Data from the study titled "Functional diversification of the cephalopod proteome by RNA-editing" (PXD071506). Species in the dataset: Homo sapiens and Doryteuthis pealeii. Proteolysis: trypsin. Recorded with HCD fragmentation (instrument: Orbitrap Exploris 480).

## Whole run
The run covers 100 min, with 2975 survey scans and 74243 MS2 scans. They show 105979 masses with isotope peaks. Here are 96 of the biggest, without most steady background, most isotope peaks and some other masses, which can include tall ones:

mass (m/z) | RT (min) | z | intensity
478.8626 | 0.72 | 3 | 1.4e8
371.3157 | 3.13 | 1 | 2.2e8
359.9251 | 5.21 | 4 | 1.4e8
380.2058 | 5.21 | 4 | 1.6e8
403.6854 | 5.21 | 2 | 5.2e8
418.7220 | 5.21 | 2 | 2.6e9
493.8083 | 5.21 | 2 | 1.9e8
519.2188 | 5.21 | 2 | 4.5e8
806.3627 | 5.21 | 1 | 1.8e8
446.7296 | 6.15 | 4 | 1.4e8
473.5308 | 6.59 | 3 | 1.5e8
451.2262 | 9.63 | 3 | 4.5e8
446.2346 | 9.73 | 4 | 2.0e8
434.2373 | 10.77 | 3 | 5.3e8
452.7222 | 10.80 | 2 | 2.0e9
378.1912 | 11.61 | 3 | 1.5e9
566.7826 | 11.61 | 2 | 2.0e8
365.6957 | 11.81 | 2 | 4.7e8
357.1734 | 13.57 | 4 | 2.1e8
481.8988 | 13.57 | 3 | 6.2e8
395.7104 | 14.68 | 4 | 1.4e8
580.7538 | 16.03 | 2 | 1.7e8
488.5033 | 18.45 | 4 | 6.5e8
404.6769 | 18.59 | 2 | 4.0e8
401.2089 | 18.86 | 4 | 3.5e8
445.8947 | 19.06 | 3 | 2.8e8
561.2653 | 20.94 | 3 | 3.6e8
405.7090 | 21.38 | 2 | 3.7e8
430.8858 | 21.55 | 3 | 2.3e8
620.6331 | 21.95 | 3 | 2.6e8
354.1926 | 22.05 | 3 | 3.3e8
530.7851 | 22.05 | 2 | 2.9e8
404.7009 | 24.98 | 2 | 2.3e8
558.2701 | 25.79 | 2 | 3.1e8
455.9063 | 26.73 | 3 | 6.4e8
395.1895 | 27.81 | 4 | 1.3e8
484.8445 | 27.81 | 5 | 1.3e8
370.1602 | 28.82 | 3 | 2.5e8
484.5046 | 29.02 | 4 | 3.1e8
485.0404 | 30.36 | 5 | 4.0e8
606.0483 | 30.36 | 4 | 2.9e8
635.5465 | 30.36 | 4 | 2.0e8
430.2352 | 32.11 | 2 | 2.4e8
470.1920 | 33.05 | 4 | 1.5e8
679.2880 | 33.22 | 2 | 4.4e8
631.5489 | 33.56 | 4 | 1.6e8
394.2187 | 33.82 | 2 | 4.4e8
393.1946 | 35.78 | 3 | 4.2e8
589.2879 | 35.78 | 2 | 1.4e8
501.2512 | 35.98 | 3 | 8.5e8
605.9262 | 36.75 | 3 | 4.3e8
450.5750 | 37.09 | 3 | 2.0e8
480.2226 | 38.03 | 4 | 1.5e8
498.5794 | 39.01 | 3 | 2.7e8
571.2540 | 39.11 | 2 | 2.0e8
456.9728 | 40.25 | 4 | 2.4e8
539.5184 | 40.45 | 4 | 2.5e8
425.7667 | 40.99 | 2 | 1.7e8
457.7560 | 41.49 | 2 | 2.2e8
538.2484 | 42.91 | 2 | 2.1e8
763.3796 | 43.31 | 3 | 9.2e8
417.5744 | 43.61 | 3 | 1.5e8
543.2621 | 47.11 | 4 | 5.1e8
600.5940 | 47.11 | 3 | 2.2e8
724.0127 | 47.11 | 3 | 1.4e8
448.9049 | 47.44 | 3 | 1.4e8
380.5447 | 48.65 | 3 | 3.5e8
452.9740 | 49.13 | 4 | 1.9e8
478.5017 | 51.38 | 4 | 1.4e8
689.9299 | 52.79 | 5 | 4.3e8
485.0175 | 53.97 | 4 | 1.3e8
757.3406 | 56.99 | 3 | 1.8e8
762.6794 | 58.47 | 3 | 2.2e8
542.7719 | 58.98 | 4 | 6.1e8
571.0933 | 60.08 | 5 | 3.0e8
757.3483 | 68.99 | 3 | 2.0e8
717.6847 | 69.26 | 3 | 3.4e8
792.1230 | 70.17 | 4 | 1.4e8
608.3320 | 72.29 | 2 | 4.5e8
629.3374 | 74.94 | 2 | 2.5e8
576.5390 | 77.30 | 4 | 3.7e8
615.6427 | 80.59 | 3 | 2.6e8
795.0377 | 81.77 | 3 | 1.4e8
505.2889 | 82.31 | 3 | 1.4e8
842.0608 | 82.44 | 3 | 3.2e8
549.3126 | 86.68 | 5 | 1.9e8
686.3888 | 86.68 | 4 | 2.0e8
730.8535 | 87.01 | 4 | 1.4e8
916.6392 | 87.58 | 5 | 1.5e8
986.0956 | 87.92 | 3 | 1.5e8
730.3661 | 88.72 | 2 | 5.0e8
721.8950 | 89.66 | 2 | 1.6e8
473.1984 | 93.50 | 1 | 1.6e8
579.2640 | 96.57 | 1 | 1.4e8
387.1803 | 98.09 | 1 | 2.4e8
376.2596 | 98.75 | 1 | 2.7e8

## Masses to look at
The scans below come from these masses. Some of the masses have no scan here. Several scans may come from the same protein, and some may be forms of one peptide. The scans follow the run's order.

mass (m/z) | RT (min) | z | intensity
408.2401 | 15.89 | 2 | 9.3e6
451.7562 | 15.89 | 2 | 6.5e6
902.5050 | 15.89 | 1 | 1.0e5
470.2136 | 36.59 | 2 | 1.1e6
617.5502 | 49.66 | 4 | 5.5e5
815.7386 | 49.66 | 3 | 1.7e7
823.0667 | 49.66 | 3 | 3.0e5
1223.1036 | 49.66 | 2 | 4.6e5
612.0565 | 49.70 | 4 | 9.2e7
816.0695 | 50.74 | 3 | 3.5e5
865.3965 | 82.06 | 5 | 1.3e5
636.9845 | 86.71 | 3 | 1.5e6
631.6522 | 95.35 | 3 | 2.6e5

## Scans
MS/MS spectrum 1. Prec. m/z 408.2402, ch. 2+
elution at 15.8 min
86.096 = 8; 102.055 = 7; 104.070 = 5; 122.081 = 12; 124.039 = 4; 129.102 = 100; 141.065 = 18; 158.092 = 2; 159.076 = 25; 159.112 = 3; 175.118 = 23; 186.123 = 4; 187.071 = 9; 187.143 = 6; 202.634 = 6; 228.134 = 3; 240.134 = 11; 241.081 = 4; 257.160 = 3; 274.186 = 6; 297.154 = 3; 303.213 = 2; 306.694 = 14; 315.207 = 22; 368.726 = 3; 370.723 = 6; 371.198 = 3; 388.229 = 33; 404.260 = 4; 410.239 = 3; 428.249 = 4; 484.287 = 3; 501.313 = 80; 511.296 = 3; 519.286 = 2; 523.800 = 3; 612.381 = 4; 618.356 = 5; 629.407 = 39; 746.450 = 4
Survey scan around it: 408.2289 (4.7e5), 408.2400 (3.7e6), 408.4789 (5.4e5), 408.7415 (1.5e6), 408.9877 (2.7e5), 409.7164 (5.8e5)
Best hit: GEKLNVR
Assignment confidence: very strong
Fragment assignments: {"immonium L/I": 86.096, "immonium E": 102.055, "y1-NH3": 158.092, "a2": 159.076, "y1": 175.118, "b2": 187.071, "internal LN": 228.134, "y2-NH3": 257.160, "y2": 274.186, "b3-H2O": 297.154, "y5-NH3²⁺": 306.694, "y5²⁺": 315.207, "y6-H2O²⁺": 370.723, "y3-NH3": 371.198, "y3": 388.229, "b4-H2O": 410.239, "b4": 428.249, "y4-NH3": 484.287, "y4": 501.313, "y5-NH3": 612.381, "y5": 629.407}

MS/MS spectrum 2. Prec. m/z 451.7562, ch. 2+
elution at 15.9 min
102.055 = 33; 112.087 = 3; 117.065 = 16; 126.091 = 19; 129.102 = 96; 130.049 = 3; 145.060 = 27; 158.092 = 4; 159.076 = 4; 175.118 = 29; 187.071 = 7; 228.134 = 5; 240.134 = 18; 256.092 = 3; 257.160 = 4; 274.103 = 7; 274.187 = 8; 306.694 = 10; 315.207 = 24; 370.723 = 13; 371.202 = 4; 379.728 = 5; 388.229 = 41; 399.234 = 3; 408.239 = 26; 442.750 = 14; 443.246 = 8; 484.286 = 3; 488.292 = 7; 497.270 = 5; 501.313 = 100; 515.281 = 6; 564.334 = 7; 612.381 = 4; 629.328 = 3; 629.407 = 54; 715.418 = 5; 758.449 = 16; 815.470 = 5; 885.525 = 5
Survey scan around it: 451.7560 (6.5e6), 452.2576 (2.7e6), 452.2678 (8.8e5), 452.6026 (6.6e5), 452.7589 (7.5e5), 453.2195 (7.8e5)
Compared with scan 1, the neutral mass is about 87.03 Da heavier. The two peak together, so the shorter may have broken off the longer in the ion source. Recurring here: that scan's y1, y2, y3, y4, y5 and y5²⁺. Moved by the same mass: scan 1's b2 to 274.103 (b3 here), b4 to 515.281 (b5 here).
Best hit: SGEKLNVR
Assignment confidence: very strong
Fragment assignments: {"immonium E": 102.055, "immonium R-NH3": 112.087, "a2": 117.065, "b2": 145.060, "y1-NH3": 158.092, "internal GE-CO": 159.076, "y1": 175.118, "internal GE": 187.071, "internal LN": 228.134, "b3-H2O": 256.092, "y2-NH3": 257.160, "b3": 274.103, "y2": 274.187, "y5-NH3²⁺": 306.694, "y5²⁺": 315.207, "y6-H2O²⁺": 370.723, "y3-NH3": 371.202, "y6²⁺": 379.728, "y3": 388.229, "y7-H2O²⁺": 399.234, "y7²⁺": 408.239, "p-H2O²⁺": 442.750, "p-NH3²⁺": 443.246, "y4-NH3": 484.286, "b5-H2O": 497.270, "y4": 501.313, "b5": 515.281, "y5-NH3": 612.381, "b6": 629.328, "y5": 629.407, "y6": 758.449, "y7": 815.470}

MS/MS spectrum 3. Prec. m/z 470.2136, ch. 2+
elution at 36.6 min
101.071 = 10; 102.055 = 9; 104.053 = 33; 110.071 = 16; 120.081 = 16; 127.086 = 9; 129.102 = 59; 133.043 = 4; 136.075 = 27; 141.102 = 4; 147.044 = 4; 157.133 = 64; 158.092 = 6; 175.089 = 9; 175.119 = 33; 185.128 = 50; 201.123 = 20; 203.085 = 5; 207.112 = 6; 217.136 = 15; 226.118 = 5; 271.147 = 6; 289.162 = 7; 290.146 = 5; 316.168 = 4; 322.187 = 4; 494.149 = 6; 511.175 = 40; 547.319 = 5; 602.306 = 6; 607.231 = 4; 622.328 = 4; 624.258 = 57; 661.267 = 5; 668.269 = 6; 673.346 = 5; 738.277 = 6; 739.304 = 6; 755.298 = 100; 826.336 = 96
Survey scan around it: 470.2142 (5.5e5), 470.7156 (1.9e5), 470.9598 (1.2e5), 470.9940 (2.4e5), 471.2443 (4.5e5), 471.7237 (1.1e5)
Best hit: IAMLC(cys)NR
Assignment confidence: strong
Fragment assignments: {"immonium M": 104.053, "a2": 157.133, "y1-NH3": 158.092, "internal AM-CO": 175.089, "y1": 175.119, "b2": 185.128, "internal AM": 203.085, "y2": 289.162, "b3": 316.168, "y3-NH3": 494.149, "y3": 511.175, "y4-NH3": 607.231, "y4": 624.258, "y5-NH3": 738.277, "y5": 755.298, "y6": 826.336}

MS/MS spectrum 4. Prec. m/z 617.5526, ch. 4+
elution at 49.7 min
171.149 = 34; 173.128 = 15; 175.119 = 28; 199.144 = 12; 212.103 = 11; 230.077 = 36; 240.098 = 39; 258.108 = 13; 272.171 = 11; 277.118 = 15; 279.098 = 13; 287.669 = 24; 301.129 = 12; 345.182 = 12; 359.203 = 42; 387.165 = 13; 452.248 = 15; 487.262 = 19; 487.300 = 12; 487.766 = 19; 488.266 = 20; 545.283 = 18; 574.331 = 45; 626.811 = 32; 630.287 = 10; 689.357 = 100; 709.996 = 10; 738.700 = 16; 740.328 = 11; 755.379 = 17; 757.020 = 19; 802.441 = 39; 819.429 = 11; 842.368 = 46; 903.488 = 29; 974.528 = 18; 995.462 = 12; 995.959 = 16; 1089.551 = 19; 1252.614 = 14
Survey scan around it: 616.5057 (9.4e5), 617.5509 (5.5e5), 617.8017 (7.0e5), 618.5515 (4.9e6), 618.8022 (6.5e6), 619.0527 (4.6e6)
Best hit: no peptide assigned

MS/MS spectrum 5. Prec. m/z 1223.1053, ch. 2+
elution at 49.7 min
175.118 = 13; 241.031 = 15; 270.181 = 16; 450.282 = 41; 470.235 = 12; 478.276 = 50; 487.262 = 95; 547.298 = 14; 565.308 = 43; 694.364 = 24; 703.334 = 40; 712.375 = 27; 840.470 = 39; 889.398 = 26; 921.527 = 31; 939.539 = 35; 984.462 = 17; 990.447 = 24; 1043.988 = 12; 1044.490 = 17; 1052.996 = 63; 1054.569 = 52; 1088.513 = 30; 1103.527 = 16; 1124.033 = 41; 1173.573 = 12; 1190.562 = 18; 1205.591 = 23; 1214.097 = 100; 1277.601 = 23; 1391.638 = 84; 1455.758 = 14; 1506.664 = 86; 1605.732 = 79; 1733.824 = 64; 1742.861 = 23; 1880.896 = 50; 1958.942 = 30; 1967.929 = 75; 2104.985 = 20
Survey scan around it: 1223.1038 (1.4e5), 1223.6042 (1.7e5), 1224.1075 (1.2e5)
Best hit: VVAAHSFKVDNSSLTGESEPQSR
Assignment confidence: very strong
Fragment assignments: {"y1": 175.118, "b3": 270.181, "a5": 450.282, "y4-NH3": 470.235, "b5": 478.276, "y4": 487.262, "b6-H2O": 547.298, "b6": 565.308, "b7-H2O": 694.364, "y6": 703.334, "b7": 712.375, "b8": 840.470, "y8": 889.398, "b9-H2O": 921.527, "b9": 939.539, "y18²⁺": 984.462, "y9": 990.447, "y19-H2O²⁺": 1043.988, "y19-NH3²⁺": 1044.490, "y19²⁺": 1052.996, "b10": 1054.569, "y20²⁺": 1088.513, "y10": 1103.527, "y21²⁺": 1124.033, "y22²⁺": 1173.573, "y11": 1190.562, "p-H2O²⁺": 1214.097, "y12": 1277.601, "y13": 1391.638, "b14": 1455.758, "y14": 1506.664, "y15": 1605.732, "y16": 1733.824, "b17": 1742.861, "y17": 1880.896, "b19": 1958.942, "y18": 1967.929, "y19": 2104.985}

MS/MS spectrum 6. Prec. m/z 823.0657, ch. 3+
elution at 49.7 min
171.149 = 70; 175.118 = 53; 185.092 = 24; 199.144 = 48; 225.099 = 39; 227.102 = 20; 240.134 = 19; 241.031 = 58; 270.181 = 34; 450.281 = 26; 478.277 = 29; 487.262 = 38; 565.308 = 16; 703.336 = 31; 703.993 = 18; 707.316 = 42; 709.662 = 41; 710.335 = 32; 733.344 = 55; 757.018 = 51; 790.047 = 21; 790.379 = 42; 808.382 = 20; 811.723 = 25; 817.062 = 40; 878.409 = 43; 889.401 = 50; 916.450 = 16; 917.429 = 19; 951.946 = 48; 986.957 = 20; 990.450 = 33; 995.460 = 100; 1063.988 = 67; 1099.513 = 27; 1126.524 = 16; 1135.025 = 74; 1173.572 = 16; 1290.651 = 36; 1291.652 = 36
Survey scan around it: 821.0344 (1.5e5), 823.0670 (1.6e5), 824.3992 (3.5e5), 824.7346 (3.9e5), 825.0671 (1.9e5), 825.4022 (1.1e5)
Relative to scan 5, this peptide measures about 21.98 Da heavier. Shared peaks include scan 5's b3, b5, b6, y1, y4, y6, y8 and y9. Shifted by that mass, divided by the ion's charge: that scan's y18²⁺ to 995.460, y19²⁺ to 1063.988, y20²⁺ to 1099.513, y21²⁺ to 1135.025.
Best hit: VVAAHSFKVDNSSLTGESEPQSR, carrying a sodium ion in place of a proton (+21.982 Da) at an undetermined site
Assignment confidence: strong
Fragment assignments: {"a2": 171.149, "y1": 175.118, "b2": 199.144, "internal HS": 225.099, "internal EP": 227.102, "b3": 270.181, "a5": 450.281, "b5": 478.277, "y4": 487.262, "b6": 565.308, "y6": 703.336, "y20³⁺": 733.344, "y21³⁺": 757.018, "y22³⁺": 790.047, "y22³⁺ isotope": 790.379, "p-H2O³⁺": 817.062, "y16²⁺": 878.409, "y8": 889.401, "y17²⁺": 951.946, "y9": 990.450, "y18²⁺": 995.460, "y19²⁺": 1063.988, "y20²⁺": 1099.513, "y21²⁺": 1135.025, "b11-NH3": 1173.572}

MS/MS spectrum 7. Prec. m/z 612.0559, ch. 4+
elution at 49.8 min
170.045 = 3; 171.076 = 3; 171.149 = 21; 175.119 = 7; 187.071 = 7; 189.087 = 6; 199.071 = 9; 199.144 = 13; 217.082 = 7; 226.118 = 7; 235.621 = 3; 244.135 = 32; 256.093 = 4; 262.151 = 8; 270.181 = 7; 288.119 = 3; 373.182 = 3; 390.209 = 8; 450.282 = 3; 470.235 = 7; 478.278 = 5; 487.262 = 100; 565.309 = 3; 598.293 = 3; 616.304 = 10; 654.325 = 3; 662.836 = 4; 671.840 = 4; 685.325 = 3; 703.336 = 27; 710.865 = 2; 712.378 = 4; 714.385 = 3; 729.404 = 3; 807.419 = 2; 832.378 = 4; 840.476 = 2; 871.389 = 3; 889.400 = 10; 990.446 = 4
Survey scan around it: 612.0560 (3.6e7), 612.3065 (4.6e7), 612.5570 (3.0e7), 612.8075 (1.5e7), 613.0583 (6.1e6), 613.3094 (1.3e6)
The same neutral mass as scan 5, at another charge and at about the same time. Recurring here: scan 5's b6, b7, b8, y1, y4, y6, y8 and y9.
Best hit: VVAAHSFKVDNSSLTGESEPQSR
Assignment confidence: very strong
Fragment assignments: {"a2": 171.149, "y1": 175.119, "internal GE": 187.071, "internal ES-CO": 189.087, "internal ES-H2O": 199.071, "b2": 199.144, "internal ES": 217.082, "internal PQ": 226.118, "y4-NH3²⁺": 235.621, "y4²⁺": 244.135, "y2": 262.151, "b3": 270.181, "internal TGE": 288.119, "y3-NH3": 373.182, "y3": 390.209, "a5": 450.282, "y4-NH3": 470.235, "b5": 478.278, "y4": 487.262, "b6": 565.309, "y5-H2O": 598.293, "y5": 616.304, "b13-H2O²⁺": 662.836, "b13²⁺": 671.840, "y6-H2O": 685.325, "y6": 703.336, "b7": 712.378, "b16²⁺": 807.419, "y7": 832.378, "b8": 840.476, "y8-H2O": 871.389, "y8": 889.400, "y9": 990.446}

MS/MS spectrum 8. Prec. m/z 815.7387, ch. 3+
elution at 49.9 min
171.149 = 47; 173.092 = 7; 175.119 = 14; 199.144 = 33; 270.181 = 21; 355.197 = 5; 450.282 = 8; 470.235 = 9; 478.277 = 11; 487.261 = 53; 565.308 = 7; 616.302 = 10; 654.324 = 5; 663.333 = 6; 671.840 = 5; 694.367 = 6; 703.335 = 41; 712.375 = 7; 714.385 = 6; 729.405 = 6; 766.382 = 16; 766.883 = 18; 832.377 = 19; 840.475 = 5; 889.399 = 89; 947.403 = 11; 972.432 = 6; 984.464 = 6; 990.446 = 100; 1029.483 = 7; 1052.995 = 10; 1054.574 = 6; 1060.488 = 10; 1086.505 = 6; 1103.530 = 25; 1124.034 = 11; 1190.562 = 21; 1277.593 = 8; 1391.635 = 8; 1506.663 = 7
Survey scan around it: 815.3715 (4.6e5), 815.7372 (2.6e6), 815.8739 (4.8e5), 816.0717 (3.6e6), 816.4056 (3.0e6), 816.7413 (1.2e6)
The same neutral mass as scan 7, in a different charge state and at about the same time. Recurring here: that scan's b13²⁺, y1, y4, y5, y6, y7, y8 and y9.
Best hit: VVAAHSFKVDNSSLTGESEPQSR
Assignment confidence: very strong
Fragment assignments: {"a2": 171.149, "y1": 175.119, "b2": 199.144, "b3": 270.181, "a5": 450.282, "y4-NH3": 470.235, "b5": 478.277, "y4": 487.261, "b6": 565.308, "y5": 616.302, "b13²⁺": 671.840, "b7-H2O": 694.367, "y6": 703.335, "b7": 712.375, "y7": 832.377, "b8": 840.475, "y8": 889.399, "y9-H2O": 972.432, "y18²⁺": 984.464, "y9": 990.446, "y19²⁺": 1052.995, "b10": 1054.574, "y10-NH3": 1086.505, "y10": 1103.530, "y21²⁺": 1124.034, "y11": 1190.562, "y12": 1277.593, "y13": 1391.635, "y14": 1506.663}

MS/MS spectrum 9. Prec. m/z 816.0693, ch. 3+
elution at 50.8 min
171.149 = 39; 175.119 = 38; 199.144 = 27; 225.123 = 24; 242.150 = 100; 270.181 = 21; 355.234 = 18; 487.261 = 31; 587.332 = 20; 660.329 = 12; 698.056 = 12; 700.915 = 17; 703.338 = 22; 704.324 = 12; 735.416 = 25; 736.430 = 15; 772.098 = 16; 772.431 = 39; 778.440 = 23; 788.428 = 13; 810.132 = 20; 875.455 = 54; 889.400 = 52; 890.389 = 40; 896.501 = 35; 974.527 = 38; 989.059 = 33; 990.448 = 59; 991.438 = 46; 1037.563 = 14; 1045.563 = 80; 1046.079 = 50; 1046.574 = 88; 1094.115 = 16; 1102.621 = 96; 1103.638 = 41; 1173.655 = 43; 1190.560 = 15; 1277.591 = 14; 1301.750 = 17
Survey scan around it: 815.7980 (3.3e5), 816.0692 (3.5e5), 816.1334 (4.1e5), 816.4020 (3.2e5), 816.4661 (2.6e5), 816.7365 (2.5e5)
Best hit: VVAAHSFKVDNSSLTGESEPQSR picked at isotope +1
Assignment confidence: weak
Other possibilities: VVAAHSFKVDN(deam)SSLTGESEPQSR [very weak]
Deamidation and a 13C precursor both add about 1 Da.
Fragment assignments under the best match: {"a2": 171.149, "y1": 175.119, "b2": 199.144, "internal VAA": 242.150, "b3": 270.181, "y4": 487.261, "y6": 703.338, "y8": 889.400, "y9": 990.448, "y11": 1190.560, "y12": 1277.591}

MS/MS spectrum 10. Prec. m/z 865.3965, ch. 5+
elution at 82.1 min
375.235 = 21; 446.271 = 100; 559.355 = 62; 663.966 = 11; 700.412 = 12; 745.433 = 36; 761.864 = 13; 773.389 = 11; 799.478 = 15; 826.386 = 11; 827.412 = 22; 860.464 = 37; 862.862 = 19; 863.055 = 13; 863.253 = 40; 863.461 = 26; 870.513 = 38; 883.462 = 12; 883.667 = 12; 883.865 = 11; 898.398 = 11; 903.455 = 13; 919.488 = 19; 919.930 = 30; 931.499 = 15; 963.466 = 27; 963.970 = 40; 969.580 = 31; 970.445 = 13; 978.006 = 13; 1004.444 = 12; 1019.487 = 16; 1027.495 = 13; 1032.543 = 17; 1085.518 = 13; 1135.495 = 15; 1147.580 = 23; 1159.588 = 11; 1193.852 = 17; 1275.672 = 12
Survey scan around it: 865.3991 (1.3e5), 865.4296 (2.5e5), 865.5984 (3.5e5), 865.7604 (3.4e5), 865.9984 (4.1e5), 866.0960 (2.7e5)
Best hit: MTVAHM(ox)W(diox)YGGKIVEADTSEDQSNATYNKDTADWIALSR
Assignment confidence: very weak
Other possibilities: M(diox)TVAHM(ox)WYGGKIVEADTSEDQSNATYNKDTADWIALSR [very weak]; M(ox)TVAHMW(diox)YGGKIVEADTSEDQSNATYNKDTADWIALSR [very weak]
The site of the modification is ambiguous.
Fragment assignments under the best match: {"y3": 375.235, "y4": 446.271, "y5": 559.355, "y6": 745.433, "b13²⁺": 761.864, "b14²⁺": 826.386, "y14²⁺": 827.412, "y7": 860.464, "y8": 931.499, "y17²⁺": 963.466, "y17²⁺ isotope": 963.970, "b18-H2O²⁺": 1004.444, "y18²⁺": 1027.495, "y9": 1032.543, "b20²⁺": 1135.495, "y10": 1147.580, "y11": 1275.672}

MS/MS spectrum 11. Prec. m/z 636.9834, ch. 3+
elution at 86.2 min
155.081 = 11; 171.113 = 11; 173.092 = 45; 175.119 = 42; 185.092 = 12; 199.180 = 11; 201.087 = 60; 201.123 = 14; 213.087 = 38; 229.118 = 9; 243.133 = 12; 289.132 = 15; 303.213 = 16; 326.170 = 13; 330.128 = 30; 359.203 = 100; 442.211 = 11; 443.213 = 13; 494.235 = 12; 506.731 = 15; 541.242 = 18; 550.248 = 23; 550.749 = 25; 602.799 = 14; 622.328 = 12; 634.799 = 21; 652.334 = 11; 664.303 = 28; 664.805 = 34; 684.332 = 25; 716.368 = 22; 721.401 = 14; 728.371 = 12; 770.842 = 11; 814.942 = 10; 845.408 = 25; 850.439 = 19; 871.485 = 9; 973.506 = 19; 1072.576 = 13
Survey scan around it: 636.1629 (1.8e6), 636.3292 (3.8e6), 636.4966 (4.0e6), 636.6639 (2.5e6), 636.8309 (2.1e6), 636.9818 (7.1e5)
Best hit: AEELVVGDM(ox)VEVKFGDR
Assignment confidence: very strong
Fragment assignments: {"a2": 173.092, "y1": 175.119, "b2": 201.087, "b3": 330.128, "b4": 443.213, "y4": 494.235, "y11-CH4SO²⁺": 602.799, "y5": 622.328, "y11²⁺": 634.799, "y12-CH4SO²⁺": 652.334, "y12²⁺": 684.332, "y6": 721.401, "y7": 850.439}

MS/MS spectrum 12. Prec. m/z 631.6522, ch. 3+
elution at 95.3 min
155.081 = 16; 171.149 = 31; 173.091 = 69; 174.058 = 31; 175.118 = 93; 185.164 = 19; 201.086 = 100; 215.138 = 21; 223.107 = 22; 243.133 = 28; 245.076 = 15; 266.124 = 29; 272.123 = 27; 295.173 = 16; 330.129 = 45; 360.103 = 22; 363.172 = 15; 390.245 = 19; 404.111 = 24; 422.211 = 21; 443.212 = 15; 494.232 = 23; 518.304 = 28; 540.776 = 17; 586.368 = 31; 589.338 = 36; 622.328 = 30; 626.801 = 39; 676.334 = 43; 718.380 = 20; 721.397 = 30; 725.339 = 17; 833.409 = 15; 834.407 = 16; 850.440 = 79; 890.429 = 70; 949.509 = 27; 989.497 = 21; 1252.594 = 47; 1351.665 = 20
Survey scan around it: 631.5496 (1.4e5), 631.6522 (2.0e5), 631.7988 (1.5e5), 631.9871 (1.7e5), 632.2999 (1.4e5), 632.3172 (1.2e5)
Against scan 11, this peptide measures about 15.99 Da lighter. The peaks in common include scan 11's b2, b3, b4, y1, y4, y5, y6 and y7. Moved by the same mass, divided by the ion's charge: that scan's y11²⁺ to 626.801, y12²⁺ to 676.334.
Best hit: AEELVVGDMVEVKFGDR
Assignment confidence: very strong
Fragment assignments: {"a2": 173.091, "y1": 175.118, "b2": 201.086, "internal EL-CO": 215.138, "internal EL": 243.133, "internal VGD": 272.123, "b3": 330.129, "b4": 443.212, "y4": 494.232, "y9²⁺": 540.776, "y5": 622.328, "y11²⁺": 626.801, "y12²⁺": 676.334, "y6": 721.397, "y7-NH3": 833.409, "y7-NH3 isotope": 834.407, "y7": 850.440, "y8": 949.509, "y11": 1252.594, "y12": 1351.665}
Another precursor seems to contribute: HQGVM(ox)VGMGQKDSYVGDEAQSKR/4 at m/z 631.55, with b2 266.124, y3 390.245, b4 422.211, y4 518.304, y5 589.338, y6 718.380, b7 725.339, y8 890.429, y9 989.497

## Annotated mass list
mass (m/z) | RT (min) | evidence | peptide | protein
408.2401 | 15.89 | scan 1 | GEKLNVR | Sodium/potassium-transporting ATPase subunit alpha (A4LAB2)
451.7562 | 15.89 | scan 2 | SGEKLNVR | Sodium/potassium-transporting ATPase subunit alpha (A4LAB2)
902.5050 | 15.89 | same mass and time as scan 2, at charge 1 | SGEKLNVR | Sodium/potassium-transporting ATPase subunit alpha (A4LAB2)
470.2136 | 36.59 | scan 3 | IAMLC(cys)NR | Sodium/potassium-transporting ATPase subunit alpha (A4LAB2)
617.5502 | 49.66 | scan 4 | unknown | -
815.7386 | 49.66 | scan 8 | VVAAHSFKVDNSSLTGESEPQSR | Sodium/potassium-transporting ATPase subunit alpha (A4LAB2)
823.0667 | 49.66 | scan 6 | VVAAHSFKVDNSSLTGESEPQSR plus a sodium ion in place of a proton (+21.982 Da), site not determined | Sodium/potassium-transporting ATPase subunit alpha (A4LAB2)
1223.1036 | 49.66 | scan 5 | VVAAHSFKVDNSSLTGESEPQSR | Sodium/potassium-transporting ATPase subunit alpha (A4LAB2)
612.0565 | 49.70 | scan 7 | VVAAHSFKVDNSSLTGESEPQSR | Sodium/potassium-transporting ATPase subunit alpha (A4LAB2)
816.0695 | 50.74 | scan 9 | VVAAHSFKVDNSSLTGESEPQSR picked at isotope +1 (uncertain) | Sodium/potassium-transporting ATPase subunit alpha (A4LAB2)
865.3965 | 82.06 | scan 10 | MTVAHM(ox)W(diox)YGGKIVEADTSEDQSNATYNKDTADWIALSR (only a guess) | Sodium/potassium-transporting ATPase subunit alpha (A4LAB2), if the peptide is right
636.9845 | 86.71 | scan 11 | AEELVVGDM(ox)VEVKFGDR | Sodium/potassium-transporting ATPase subunit alpha (A4LAB2)
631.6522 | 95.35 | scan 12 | AEELVVGDMVEVKFGDR | Sodium/potassium-transporting ATPase subunit alpha (A4LAB2)

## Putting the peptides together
- Scans 1, 2, 3, 5, 6, 7, 8, 9, 11 and 12: 5 peptides of Sodium/potassium-transporting ATPase subunit alpha (A4LAB2, Doryteuthis pealeii). These scans cover residues 179-203, 210-232 and 429-435 of its 1028 residues. Scan 10 may belong here too.